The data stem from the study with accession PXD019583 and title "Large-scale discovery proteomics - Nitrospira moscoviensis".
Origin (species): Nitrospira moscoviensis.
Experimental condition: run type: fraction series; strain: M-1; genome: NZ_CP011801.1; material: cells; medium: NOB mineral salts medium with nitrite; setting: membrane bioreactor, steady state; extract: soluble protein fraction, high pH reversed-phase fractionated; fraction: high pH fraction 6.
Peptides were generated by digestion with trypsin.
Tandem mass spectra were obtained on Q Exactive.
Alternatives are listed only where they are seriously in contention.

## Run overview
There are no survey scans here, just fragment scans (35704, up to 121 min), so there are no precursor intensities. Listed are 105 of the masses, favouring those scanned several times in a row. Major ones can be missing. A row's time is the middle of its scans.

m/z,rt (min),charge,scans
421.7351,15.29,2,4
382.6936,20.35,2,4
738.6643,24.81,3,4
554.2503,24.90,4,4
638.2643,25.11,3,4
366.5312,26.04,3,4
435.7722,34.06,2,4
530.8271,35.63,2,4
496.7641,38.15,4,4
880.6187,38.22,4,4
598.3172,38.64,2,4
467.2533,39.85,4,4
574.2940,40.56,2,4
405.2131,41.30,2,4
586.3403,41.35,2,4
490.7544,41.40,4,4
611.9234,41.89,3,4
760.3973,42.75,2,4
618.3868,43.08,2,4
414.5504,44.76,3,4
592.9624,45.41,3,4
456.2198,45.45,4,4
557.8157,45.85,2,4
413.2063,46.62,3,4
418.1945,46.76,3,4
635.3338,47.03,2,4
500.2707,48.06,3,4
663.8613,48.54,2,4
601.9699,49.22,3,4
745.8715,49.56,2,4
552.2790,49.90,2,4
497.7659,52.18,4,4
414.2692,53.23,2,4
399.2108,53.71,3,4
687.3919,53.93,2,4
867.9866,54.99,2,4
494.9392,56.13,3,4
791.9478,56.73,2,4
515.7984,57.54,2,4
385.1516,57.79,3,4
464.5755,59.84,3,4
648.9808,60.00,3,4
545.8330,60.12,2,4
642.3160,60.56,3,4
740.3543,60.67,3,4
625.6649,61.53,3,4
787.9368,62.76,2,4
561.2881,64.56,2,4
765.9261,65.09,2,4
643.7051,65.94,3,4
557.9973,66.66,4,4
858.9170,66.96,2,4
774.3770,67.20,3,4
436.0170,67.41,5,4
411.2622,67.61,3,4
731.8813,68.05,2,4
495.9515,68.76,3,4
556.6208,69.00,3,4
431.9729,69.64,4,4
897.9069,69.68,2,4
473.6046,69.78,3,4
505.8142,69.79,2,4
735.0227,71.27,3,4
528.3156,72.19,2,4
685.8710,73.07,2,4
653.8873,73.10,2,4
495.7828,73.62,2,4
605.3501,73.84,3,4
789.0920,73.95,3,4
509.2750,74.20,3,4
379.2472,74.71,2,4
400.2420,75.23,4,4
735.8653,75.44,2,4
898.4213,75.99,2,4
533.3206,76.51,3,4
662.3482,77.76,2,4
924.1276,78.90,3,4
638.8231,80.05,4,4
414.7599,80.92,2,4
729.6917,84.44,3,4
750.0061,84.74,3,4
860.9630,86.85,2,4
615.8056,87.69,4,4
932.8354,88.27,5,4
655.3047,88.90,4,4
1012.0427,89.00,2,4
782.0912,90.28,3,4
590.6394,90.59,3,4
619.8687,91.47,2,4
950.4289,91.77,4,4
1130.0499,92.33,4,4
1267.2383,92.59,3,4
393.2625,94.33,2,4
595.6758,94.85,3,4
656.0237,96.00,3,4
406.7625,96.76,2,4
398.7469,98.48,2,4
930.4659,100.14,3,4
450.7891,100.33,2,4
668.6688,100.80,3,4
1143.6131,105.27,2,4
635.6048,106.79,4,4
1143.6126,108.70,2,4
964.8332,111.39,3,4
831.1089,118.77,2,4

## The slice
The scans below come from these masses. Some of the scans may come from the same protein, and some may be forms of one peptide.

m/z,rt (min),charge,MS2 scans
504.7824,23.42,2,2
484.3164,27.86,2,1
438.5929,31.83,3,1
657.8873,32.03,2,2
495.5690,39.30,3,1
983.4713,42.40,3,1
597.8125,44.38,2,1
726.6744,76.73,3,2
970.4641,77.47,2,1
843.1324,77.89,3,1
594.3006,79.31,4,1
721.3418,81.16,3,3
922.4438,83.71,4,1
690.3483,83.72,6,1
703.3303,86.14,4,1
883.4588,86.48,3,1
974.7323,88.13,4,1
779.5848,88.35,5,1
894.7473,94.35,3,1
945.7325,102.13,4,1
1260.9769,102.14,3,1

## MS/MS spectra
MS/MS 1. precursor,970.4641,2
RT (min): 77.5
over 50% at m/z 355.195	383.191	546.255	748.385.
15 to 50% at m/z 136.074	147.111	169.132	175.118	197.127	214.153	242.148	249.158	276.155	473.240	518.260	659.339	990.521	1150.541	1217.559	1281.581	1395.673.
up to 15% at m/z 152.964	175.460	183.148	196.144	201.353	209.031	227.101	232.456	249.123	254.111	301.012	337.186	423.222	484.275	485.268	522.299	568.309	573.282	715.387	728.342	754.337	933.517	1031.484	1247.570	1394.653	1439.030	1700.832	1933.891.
Sequence: [Gln->pyro-Glu]-QGTLYLMC[Carbamidomethyl]GGKPEVFEK (99%)
Peak identities: 147.111 [y1], 276.155 [y2], 423.222 [y3], 748.385 [y6], 990.521 [y9], 1150.541 [y10], 1281.581 [y11], 383.191 [b4], 546.255 [b5], 659.339 [b6], 355.195 [a4], 518.260 [a5], 227.101 [internal PE], 473.240 [internal PEVF], 136.074 [Y immonium]

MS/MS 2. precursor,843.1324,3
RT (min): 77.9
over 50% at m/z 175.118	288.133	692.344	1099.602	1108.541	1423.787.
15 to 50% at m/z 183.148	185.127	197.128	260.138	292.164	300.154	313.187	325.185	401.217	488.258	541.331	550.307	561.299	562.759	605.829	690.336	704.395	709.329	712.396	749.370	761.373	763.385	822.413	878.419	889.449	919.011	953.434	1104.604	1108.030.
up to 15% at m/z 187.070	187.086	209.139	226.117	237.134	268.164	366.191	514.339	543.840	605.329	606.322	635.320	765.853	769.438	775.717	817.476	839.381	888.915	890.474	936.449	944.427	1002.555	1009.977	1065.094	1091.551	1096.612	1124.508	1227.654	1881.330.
Sequence: TWIYKGELLPVQPLKAESALDR (90%)
Peak identities: 175.118 [y1], 561.299 [y5], 690.336 [y6], 761.373 [y7], 1002.555 [y9], 1099.602 [y10], 550.307 [y10^2], 1227.654 [y11], 1423.787 [y13], 712.396 [y13^2], 288.133 [b2], 401.217 [b3], 1104.604 [b9], 605.329 [y11-H2O^2], 605.829 [y11-NH3^2], 366.191 [b6-H2O^2], 260.138 [a2], 185.127 [internal AL], 187.070 [internal GE], 197.128 [internal PV], 226.117 [internal QP], 292.164 [internal YK], 300.154 [internal GEL], 325.185 [internal PVQ]

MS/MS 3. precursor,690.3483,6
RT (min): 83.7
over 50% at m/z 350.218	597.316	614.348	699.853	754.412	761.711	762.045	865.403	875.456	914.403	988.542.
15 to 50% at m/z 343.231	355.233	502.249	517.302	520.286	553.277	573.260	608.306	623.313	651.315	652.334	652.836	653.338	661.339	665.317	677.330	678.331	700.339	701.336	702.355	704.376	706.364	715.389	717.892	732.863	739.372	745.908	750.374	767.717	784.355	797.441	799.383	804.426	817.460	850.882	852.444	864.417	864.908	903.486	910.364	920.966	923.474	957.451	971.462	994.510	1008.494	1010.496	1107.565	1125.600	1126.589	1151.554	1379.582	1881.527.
Sequence: LKEQGYALTAFYDSHHPAALSLASELQAQAAHTPAEVAK selected as M+2 (65%); else LKEQGYALTAFYDSHHPAALSLASELQ[Deamidated]AQAAHTPAEVAK selected as M+1 (10%); else LKEQ[Deamidated]GYALTAFYDSHHPAALSLASELQAQAAHTPAEVAK selected as M+1 (10%)
The 1 Da shift has two readings: isotope or deamidation.
Peak identities (best match): 517.302 [y5], 614.348 [y6], 715.389 [y7], 852.444 [y8], 597.316 [y12^2], 661.339 [y13^2], 717.892 [y14^2], 804.426 [y24^3], 903.486 [b8], 677.330 [b18^3], 1107.565 [b20^2], 767.717 [b21^3], 553.277 [y11-NH3^2], 652.334 [y13-H2O^2], 652.836 [y13-NH3^2], 702.355 [b6-NH3], 971.462 [b17-NH3^2], 343.231 [a3], 653.338 [y13-NH3^2 13C]

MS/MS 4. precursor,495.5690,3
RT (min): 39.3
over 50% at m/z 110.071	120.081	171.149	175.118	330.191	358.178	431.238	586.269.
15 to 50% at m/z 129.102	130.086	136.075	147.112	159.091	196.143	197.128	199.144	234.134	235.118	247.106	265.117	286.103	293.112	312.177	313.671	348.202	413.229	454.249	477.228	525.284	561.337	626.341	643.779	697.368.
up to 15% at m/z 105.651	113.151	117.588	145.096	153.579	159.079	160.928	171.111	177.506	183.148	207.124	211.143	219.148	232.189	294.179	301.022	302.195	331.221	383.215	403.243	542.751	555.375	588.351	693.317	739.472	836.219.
Sequence: VVDSTMMFNERR (99%)
Peak identities: 175.118 [y1], 331.221 [y2], 542.751 [y8^2], 586.269 [y9^2], 643.779 [y10^2], 693.317 [y11^2], 199.144 [b2], 171.149 [a2], 120.081 [F immonium]

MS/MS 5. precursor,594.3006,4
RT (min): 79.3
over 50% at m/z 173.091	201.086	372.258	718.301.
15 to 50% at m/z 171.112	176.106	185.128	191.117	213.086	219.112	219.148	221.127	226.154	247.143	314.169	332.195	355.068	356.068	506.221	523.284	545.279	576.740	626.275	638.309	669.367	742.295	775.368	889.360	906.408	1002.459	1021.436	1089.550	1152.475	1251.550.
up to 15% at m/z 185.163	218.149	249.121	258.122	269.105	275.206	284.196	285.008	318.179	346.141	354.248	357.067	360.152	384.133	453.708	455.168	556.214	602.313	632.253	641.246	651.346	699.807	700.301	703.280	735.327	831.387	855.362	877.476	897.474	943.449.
Sequence: FTDMHAWIVALPDFKDDPKK (99%)
Peak identities: 275.206 [y2], 372.258 [y3], 602.313 [y5], 877.476 [y7], 1089.550 [y9], 545.279 [y9^2], 249.121 [b2], 632.253 [b5], 703.280 [b6], 889.360 [b7], 1002.459 [b8], 354.248 [y3-H2O], 346.141 [b3-H2O], 221.127 [a2], 284.196 [internal IVA], 360.152 [internal PDF], 384.133 [internal DMH], 455.168 [internal DMHA], 506.221 [internal DFKD], 718.301 [internal PDFKDD]
Likely also present: AEIAFVMDMHDFSAAK [z=3] - 201.086 [b2], 218.149 [y2], 314.169 [b3], 523.284 [y5], 638.309 [y6], 775.368 [y7], 906.408 [y8], 1021.436 [y9], 1152.475 [y10], 1251.550 [y11]

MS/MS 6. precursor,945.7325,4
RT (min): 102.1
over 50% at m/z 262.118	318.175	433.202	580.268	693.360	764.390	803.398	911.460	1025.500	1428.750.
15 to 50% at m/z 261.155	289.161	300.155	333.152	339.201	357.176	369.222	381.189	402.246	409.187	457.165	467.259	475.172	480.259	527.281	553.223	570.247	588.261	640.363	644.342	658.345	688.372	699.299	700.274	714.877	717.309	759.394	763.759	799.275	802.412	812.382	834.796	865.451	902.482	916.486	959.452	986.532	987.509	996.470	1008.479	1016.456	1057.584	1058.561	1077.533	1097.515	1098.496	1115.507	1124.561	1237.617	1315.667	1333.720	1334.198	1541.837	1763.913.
Sequence: NSDGTIEIEGVPQIQVAQHPSTGALLVNFALFDGGGK (90%)
Peak identities: 261.155 [y3], 318.175 [y4], 433.202 [y5], 580.268 [y6], 693.360 [y7], 764.390 [y8], 911.460 [y9], 1025.500 [y10], 1124.561 [y11], 1763.913 [y18], 475.172 [b5], 588.261 [b6], 717.309 [b7], 1016.456 [b10], 1115.507 [b11], 1008.479 [y10-NH3], 1333.720 [y13-NH3], 457.165 [b5-H2O], 570.247 [b6-H2O], 699.299 [b7-H2O], 700.274 [b7-NH3], 812.382 [b8-H2O], 1097.515 [b11-H2O], 1098.496 [b11-NH3], 262.118 [internal NF], 300.155 [internal IEG], 333.152 [internal NFA], 339.201 [internal PQI], 467.259 [internal PQIQ], 527.281 [internal PSTGAL]

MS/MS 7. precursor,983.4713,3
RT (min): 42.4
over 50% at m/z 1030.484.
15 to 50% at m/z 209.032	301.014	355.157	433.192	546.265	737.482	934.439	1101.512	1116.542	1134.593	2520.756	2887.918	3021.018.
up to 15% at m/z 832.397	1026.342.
Sequence: SAHHLALGM[Oxidation]VTPQESAAQAPTGSAAGGAADR selected as M+2 (55%)
Peak identities: 546.265 [y6], 832.397 [y10], 1030.484 [y12], 1101.512 [y13], 433.192 [b4], 934.439 [b9], 1134.593 [b11], 1116.542 [b11-H2O], 355.157 [internal PQE]

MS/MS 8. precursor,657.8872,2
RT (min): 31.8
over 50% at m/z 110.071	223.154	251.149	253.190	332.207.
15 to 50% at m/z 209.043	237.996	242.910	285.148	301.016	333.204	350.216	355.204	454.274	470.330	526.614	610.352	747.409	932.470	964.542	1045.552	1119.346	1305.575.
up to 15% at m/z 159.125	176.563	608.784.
Sequence: HLVPVSNLVHAK selected as M+1 (85%)
Peak identities: 355.204 [y3], 454.274 [y4], 964.542 [y9], 251.149 [b2], 350.216 [b3], 747.409 [b7], 332.207 [b3-H2O], 223.154 [a2], 610.352 [internal PVSNLV], 110.071 [H immonium]

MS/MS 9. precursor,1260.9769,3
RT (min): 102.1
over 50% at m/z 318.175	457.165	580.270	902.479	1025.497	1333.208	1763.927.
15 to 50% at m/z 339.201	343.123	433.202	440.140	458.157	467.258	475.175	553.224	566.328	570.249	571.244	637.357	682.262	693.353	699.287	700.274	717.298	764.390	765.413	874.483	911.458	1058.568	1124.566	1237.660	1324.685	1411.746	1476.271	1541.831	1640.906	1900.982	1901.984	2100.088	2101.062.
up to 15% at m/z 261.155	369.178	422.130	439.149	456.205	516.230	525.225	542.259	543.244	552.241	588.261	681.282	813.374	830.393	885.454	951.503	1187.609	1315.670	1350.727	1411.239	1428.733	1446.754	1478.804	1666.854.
Sequence: NSDGTIEIEGVPQIQVAQHPSTGALLVNFALFDGGGK selected as M+1 (98%)
Peak identities: 261.155 [y3], 318.175 [y4], 433.202 [y5], 580.270 [y6], 693.353 [y7], 764.390 [y8], 911.458 [y9], 1025.497 [y10], 1124.566 [y11], 1237.660 [y12], 1350.727 [y13], 1478.804 [y15], 1666.854 [y17], 1763.927 [y18], 1900.982 [y19], 2100.088 [y21], 1333.208 [y26^2], 1411.239 [y28^2], 475.175 [b5], 588.261 [b6], 717.298 [b7], 830.393 [b8], 1324.685 [y26-NH3^2], 457.165 [b5-H2O], 458.157 [b5-NH3], 570.249 [b6-H2O], 699.287 [b7-H2O], 700.274 [b7-NH3], 339.201 [internal PQI], 467.258 [internal PQIQ], 566.328 [internal PQIQV], 1411.746 [y28^2 13C], 1901.984 [y19 13C]

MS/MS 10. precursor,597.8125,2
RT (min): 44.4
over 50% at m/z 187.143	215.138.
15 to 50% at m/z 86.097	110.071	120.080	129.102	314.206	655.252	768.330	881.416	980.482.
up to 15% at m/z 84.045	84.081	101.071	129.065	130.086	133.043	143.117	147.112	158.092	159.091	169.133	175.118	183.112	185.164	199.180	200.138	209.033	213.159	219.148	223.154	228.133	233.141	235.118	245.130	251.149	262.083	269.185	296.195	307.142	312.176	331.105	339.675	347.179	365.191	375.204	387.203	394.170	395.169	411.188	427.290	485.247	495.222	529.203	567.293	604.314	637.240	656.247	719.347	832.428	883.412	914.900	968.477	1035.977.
Sequence: TLVLIC[Carbamidomethyl]TSC[Carbamidomethyl]K (99%)
Peak identities: 147.112 [y1], 307.142 [y2], 394.170 [y3], 495.222 [y4], 655.252 [y5], 768.330 [y6], 881.416 [y7], 980.482 [y8], 215.138 [b2], 314.206 [b3], 427.290 [b4], 129.102 [y1-H2O], 130.086 [y1-NH3], 637.240 [y5-H2O], 296.195 [b3-H2O], 187.143 [a2], 185.164 [internal LV-CO], 213.159 [internal LV], 262.083 [internal C[Carbamidomethyl]T], 387.203 [internal LIC[Carbamidomethyl]], 84.081 [K-NH3 immonium], 86.097 [L/I immonium], 133.043 [C(cam) immonium]

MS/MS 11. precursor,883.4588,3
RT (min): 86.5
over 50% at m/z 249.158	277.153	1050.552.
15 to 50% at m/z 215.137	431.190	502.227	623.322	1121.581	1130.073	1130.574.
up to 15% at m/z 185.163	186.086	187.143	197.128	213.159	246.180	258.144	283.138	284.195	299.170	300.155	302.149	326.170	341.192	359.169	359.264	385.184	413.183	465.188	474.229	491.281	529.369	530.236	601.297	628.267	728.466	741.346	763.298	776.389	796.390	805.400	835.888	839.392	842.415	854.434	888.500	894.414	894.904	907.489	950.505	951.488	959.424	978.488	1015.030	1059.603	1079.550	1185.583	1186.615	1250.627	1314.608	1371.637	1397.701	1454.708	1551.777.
Sequence: LYITEESC[Carbamidomethyl]RPVLEGLC[Carbamidomethyl]AQGLLVK (90%)
Peak identities: 246.180 [y2], 359.264 [y3], 529.369 [y5], 728.466 [y7], 888.500 [y8], 950.505 [y17^2], 1015.030 [y18^2], 1079.550 [y19^2], 1130.073 [y20^2], 1186.615 [y21^2], 277.153 [b2], 491.281 [b4], 249.158 [a2], 284.195 [internal GLL], 299.170 [internal QGL], 300.155 [internal LEG], 1130.574 [y20^2 13C]

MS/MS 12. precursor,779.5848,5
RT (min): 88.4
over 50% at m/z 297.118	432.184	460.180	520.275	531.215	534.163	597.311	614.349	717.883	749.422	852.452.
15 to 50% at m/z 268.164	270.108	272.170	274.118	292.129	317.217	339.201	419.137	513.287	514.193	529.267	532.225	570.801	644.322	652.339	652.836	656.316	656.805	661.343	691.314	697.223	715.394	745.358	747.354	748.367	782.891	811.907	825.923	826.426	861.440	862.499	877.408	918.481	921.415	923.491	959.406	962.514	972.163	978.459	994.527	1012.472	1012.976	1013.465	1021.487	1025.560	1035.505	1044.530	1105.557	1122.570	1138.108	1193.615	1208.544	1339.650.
Sequence: EQGYALTAFYDSHHPAALSLASELQAQAAHTPAEVAK (90%)
Peak identities: 317.217 [y3], 614.349 [y6], 715.394 [y7], 852.452 [y8], 923.491 [y9], 994.527 [y10], 1193.615 [y12], 597.311 [y12^2], 661.343 [y13^2], 717.883 [y14^2], 825.923 [y16^2], 861.440 [y17^2], 1105.557 [y11-NH3], 652.339 [y13-H2O^2], 652.836 [y13-NH3^2], 297.118 [b3-H2O], 460.180 [b4-H2O], 531.215 [b5-H2O], 921.415 [b17-H2O^2], 292.129 [internal GYA], 826.426 [y16^2 13C]

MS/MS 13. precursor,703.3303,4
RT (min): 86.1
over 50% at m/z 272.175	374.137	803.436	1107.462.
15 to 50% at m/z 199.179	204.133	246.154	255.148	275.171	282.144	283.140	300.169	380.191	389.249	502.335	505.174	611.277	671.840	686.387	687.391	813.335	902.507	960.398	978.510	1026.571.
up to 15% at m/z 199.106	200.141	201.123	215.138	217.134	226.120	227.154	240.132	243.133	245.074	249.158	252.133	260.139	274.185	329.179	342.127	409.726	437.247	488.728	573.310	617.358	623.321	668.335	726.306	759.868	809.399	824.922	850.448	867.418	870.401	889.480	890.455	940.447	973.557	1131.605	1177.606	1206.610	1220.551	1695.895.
Sequence: KMLEALPEDC[Carbamidomethyl]TWEDIQYHIYVR selected as M+1 (90%)
Peak identities: 274.185 [y2], 437.247 [y3], 687.391 [y5], 850.448 [y6], 978.510 [y7], 1206.610 [y9], 668.335 [y10^2], 260.139 [b2], 573.310 [b5], 686.387 [b6]

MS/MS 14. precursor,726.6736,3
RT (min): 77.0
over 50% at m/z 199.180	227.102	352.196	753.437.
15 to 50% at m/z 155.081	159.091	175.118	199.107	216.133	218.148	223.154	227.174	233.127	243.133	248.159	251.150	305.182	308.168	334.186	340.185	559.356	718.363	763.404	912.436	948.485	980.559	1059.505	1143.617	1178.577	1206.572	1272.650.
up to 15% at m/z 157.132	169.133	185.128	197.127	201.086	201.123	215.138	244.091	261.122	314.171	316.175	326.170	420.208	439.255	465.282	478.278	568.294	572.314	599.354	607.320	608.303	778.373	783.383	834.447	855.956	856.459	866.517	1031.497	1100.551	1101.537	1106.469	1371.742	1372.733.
Sequence: ILEAIQM[Oxidation]AWHEEYQDSKA (90%)
Peak identities: 218.148 [y2], 305.182 [y3], 420.208 [y4], 1106.469 [y9], 227.174 [b2], 201.123 [y2-NH3], 199.180 [a2], 159.091 [W immonium]
Likely also present: LTHIPEIVEYNIGHSIIAR [z=3] - 175.118 [y1], 215.138 [b2], 352.196 [b3], 465.282 [b4], 559.356 [y5], 753.437 [y7], 866.517 [y8], 980.559 [y9], 1143.617 [y10]

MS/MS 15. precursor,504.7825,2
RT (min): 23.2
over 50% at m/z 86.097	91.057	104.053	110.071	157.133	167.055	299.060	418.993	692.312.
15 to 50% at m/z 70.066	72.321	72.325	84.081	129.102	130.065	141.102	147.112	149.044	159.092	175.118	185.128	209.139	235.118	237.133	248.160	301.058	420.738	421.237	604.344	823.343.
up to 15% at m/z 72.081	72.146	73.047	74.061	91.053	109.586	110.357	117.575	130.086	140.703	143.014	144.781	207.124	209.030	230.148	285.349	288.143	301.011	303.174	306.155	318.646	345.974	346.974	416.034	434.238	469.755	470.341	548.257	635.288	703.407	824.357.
Sequence: APHVVAWTK (99%)
Peak identities: 147.112 [y1], 248.160 [y2], 434.238 [y3], 604.344 [y5], 703.407 [y6], 420.738 [y7^2], 306.155 [b3], 129.102 [y1-H2O], 130.086 [y1-NH3], 230.148 [y2-H2O], 288.143 [b3-H2O], 141.102 [a2], 70.066 [P immonium], 72.081 [V immonium], 74.061 [T immonium], 84.081 [K-NH3 immonium], 110.071 [H immonium], 159.092 [W immonium], 421.237 [y7^2 13C]

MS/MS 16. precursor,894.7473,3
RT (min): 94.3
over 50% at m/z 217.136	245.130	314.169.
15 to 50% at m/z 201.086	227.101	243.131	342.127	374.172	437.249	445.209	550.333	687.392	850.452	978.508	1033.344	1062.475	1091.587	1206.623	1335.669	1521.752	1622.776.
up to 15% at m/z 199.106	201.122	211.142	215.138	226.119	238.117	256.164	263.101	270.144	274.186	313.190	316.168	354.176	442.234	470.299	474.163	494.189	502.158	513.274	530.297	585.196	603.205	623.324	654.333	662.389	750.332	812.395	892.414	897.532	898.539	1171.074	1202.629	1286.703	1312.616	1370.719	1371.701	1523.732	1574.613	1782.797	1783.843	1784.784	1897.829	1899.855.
Sequence: MLEALPEDC[Carbamidomethyl]TWEDIQYHIYVR selected as M+1 (99%)
Peak identities: 274.186 [y2], 437.249 [y3], 550.333 [y4], 687.392 [y5], 850.452 [y6], 978.508 [y7], 1091.587 [y8], 1206.623 [y9], 1335.669 [y10], 1521.752 [y11], 1622.776 [y12], 1782.797 [y13], 1897.829 [y14], 1062.475 [y16^2], 245.130 [b2], 374.172 [b3], 445.209 [b4], 217.136 [a2], 199.106 [internal PE-CO], 201.086 [internal EA], 211.142 [internal LP], 215.138 [internal LE-CO], 227.101 [internal PE], 243.131 [internal LE], 314.169 [internal LEA], 342.127 [internal PED], 502.158 [internal PEDC[Carbamidomethyl]], 603.205 [internal PEDC[Carbamidomethyl]T]

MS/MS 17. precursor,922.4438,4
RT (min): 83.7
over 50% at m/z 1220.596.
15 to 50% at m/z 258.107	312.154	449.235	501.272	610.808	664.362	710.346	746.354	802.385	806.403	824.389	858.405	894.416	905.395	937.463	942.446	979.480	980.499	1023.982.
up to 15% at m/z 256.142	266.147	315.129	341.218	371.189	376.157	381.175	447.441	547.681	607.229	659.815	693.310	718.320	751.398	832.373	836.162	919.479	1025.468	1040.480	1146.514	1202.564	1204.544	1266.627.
Sequence: unassigned

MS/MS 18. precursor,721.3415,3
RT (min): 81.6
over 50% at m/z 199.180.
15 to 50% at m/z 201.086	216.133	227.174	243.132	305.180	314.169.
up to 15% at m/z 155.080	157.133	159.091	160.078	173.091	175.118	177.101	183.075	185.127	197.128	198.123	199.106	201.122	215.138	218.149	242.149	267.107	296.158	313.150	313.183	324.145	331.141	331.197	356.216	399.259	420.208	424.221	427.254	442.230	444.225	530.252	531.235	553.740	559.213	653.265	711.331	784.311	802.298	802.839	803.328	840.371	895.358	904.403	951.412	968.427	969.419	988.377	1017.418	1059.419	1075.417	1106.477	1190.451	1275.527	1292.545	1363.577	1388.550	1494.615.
Compared with scan 14, the neutral mass is about 16.00 Da lighter. Shared peaks include scan 14's b2, y2, y3, y4 and y9.
Sequence: ILEAIQMAWHEEYQDSKA (99%)
Peak identities: 218.149 [y2], 305.180 [y3], 420.208 [y4], 711.331 [y6], 840.371 [y7], 969.419 [y8], 1106.477 [y9], 553.740 [y9^2], 1292.545 [y10], 1363.577 [y11], 1494.615 [y12], 968.427 [y16^2], 227.174 [b2], 356.216 [b3], 427.254 [b4], 201.122 [y2-NH3], 530.252 [y5-H2O], 531.235 [y5-NH3], 951.412 [y8-H2O], 1275.527 [y10-NH3], 802.839 [y13-H2O^2], 803.328 [y13-NH3^2], 199.180 [a2], 399.259 [a4], 157.133 [internal AI-CO], 173.091 [internal EA-CO], 183.075 [internal EA-H2O], 185.127 [internal AI], 198.123 [internal SK-H2O], 201.086 [internal EA], 215.138 [internal LE-CO], 216.133 [internal SK], 242.149 [internal IQ], 243.132 [internal LE], 267.107 [internal HE], 296.158 [internal LEA-H2O], 313.183 [internal AIQ], 314.169 [internal LEA], 324.145 [internal WH], 331.141 [internal QMA], 442.230 [internal EAIQ], 444.225 [internal AIQM], 559.213 [internal HEEY], 159.091 [W immonium]

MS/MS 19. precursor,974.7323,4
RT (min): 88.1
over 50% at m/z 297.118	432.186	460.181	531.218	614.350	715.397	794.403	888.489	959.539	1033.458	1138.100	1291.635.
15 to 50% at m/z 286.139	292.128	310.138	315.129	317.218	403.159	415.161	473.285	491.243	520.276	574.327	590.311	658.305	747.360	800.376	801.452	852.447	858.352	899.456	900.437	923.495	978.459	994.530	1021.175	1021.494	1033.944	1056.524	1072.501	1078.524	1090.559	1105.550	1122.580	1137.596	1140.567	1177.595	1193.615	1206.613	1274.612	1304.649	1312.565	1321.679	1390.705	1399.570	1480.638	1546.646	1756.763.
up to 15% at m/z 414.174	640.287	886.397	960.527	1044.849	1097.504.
Sequence: EQGYALTAFYDSHHPAALSLASELQAQAAHTPAEVAK selected as M+2 (90%)
Peak identities: 317.218 [y3], 614.350 [y6], 715.397 [y7], 852.447 [y8], 923.495 [y9], 994.530 [y10], 1122.580 [y11], 1193.615 [y12], 1321.679 [y13], 1137.596 [y23^2], 315.129 [b3], 658.305 [b18^3], 1105.550 [y11-NH3], 1304.649 [y13-NH3], 297.118 [b3-H2O], 460.181 [b4-H2O], 531.218 [b5-H2O], 886.397 [b16-NH3^2], 978.459 [b18-NH3^2], 1078.524 [b20-NH3^2], 292.128 [internal GYA], 1138.100 [y23^2 13C]

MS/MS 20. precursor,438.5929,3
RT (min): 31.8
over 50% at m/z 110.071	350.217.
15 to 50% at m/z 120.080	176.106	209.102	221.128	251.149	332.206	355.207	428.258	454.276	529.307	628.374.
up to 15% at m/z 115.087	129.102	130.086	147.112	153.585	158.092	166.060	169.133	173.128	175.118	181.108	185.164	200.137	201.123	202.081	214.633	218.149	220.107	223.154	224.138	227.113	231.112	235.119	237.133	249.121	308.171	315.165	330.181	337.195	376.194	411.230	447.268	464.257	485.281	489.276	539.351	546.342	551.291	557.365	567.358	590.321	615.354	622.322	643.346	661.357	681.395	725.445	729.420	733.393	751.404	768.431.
Sequence: HLVPVSNLVHAK (99%)
Peak identities: 147.112 [y1], 218.149 [y2], 355.207 [y3], 454.276 [y4], 567.358 [y5], 681.395 [y6], 768.431 [y7], 251.149 [b2], 350.217 [b3], 447.268 [b4], 224.138 [b4^2], 546.342 [b5], 129.102 [y1-H2O], 130.086 [y1-NH3], 200.137 [y2-H2O], 201.123 [y2-NH3], 337.195 [y3-H2O], 751.404 [y7-NH3], 332.206 [b3-H2O], 615.354 [b6-H2O], 223.154 [a2], 181.108 [internal HA-CO], 202.081 [internal SN], 209.102 [internal HA], 237.133 [internal VH], 308.171 [internal VHA], 315.165 [internal SNL], 464.257 [internal NLVH], 110.071 [H immonium]

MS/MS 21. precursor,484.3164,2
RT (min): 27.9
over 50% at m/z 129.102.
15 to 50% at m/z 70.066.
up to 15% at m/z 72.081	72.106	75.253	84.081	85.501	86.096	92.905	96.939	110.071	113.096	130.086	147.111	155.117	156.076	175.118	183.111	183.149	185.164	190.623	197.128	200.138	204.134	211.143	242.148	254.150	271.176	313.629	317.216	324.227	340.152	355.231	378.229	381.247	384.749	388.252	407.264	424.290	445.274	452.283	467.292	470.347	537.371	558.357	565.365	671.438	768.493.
Sequence: AKPLLGALGK (99%)
Peak identities: 147.111 [y1], 204.134 [y2], 317.216 [y3], 388.252 [y4], 445.274 [y5], 558.357 [y6], 671.438 [y7], 768.493 [y8], 384.749 [y8^2], 200.138 [b2], 129.102 [y1-H2O], 130.086 [y1-NH3], 183.111 [b2-NH3], 242.148 [internal LGA], 324.227 [internal PLL], 355.231 [internal LLGA], 381.247 [internal PLLG], 452.283 [internal PLLGA], 565.365 [internal PLLGAL], 70.066 [P immonium], 84.081 [K-NH3 immonium], 86.096 [L/I immonium]

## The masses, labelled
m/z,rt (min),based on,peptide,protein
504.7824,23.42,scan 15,APHVVAWTK,Uncharacterized protein (A0A0K2GCG4)
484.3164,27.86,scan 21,AKPLLGALGK,Putative 3-hydroxyisobutyrate dehydrogenase (A0A0K2GCR0)
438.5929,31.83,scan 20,HLVPVSNLVHAK,Uncharacterized protein (A0A0K2GDT2)
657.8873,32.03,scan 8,HLVPVSNLVHAK selected as M+1,Uncharacterized protein (A0A0K2GDT2)
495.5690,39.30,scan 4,VVDSTMMFNERR,Uncharacterized protein (A0A0K2GCG4)
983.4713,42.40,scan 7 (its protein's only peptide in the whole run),SAHHLALGM[Oxidation]VTPQESAAQAPTGSAAGGAADR selected as M+2 (uncertain),"Uncharacterized protein (A0A0K2G7T6), if the peptide is right (rests on one peptide)"
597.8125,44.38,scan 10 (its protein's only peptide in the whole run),TLVLIC[Carbamidomethyl]TSC[Carbamidomethyl]K,Uncharacterized protein (A0A0K2G7T6) (rests on one peptide)
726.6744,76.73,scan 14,ILEAIQM[Oxidation]AWHEEYQDSKA,iscX
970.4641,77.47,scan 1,[Gln->pyro-Glu]-QGTLYLMC[Carbamidomethyl]GGKPEVFEK,Putative 3-hydroxyisobutyrate dehydrogenase (A0A0K2GCR0)
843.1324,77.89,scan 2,TWIYKGELLPVQPLKAESALDR,rpsC
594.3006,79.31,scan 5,FTDMHAWIVALPDFKDDPKK,iscX
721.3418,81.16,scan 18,ILEAIQMAWHEEYQDSKA,iscX
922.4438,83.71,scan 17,unknown,-
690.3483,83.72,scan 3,LKEQGYALTAFYDSHHPAALSLASELQAQAAHTPAEVAK selected as M+2 (uncertain),Putative 3-hydroxyisobutyrate dehydrogenase (A0A0K2GCR0)
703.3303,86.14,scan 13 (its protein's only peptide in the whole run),KMLEALPEDC[Carbamidomethyl]TWEDIQYHIYVR selected as M+1,Uncharacterized protein (A0A0K2GA38) (rests on one peptide)
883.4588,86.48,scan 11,LYITEESC[Carbamidomethyl]RPVLEGLC[Carbamidomethyl]AQGLLVK,Uncharacterized protein (A0A0K2GDT2)
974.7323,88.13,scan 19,EQGYALTAFYDSHHPAALSLASELQAQAAHTPAEVAK selected as M+2,Putative 3-hydroxyisobutyrate dehydrogenase (A0A0K2GCR0)
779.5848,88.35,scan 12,EQGYALTAFYDSHHPAALSLASELQAQAAHTPAEVAK,Putative 3-hydroxyisobutyrate dehydrogenase (A0A0K2GCR0)
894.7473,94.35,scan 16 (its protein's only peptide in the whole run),MLEALPEDC[Carbamidomethyl]TWEDIQYHIYVR selected as M+1,Uncharacterized protein (A0A0K2GA38) (rests on one peptide)
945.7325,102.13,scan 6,NSDGTIEIEGVPQIQVAQHPSTGALLVNFALFDGGGK,Uncharacterized protein (A0A0K2GCG4)
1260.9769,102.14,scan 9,NSDGTIEIEGVPQIQVAQHPSTGALLVNFALFDGGGK selected as M+1,Uncharacterized protein (A0A0K2GCG4)

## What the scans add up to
- Scans 1, 3, 12, 19 and 21: 4 peptides of Putative 3-hydroxyisobutyrate dehydrogenase (NITMOv2_2331, A0A0K2GCR0). These scans cover residues 22-60 and 135-161 of its 296 residues.
- Scans 4, 6, 9 and 15: 3 peptides of Uncharacterized protein (NITMOv2_2235, A0A0K2GCG4). These scans cover residues 12-48, 53-64 and 93-101 of its 141 residues.
- Scans 5, 14 and 18: 2 peptides of Iron-sulfur cluster assembly protein IscX (iscX, A0A0K2GIC7). These scans cover residues 29-48 and 53-70 of its 70 residues.
- Scans 8, 11 and 20: 2 peptides of Uncharacterized protein (NITMOv2_2700, A0A0K2GDT2). These scans cover residues 46-68 and 97-108 of its 126 residues.
- Scans 13 and 16: 2 peptides of Uncharacterized protein (NITMOv2_1311, A0A0K2GA38). These scans cover residues 12-33 of its 70 residues.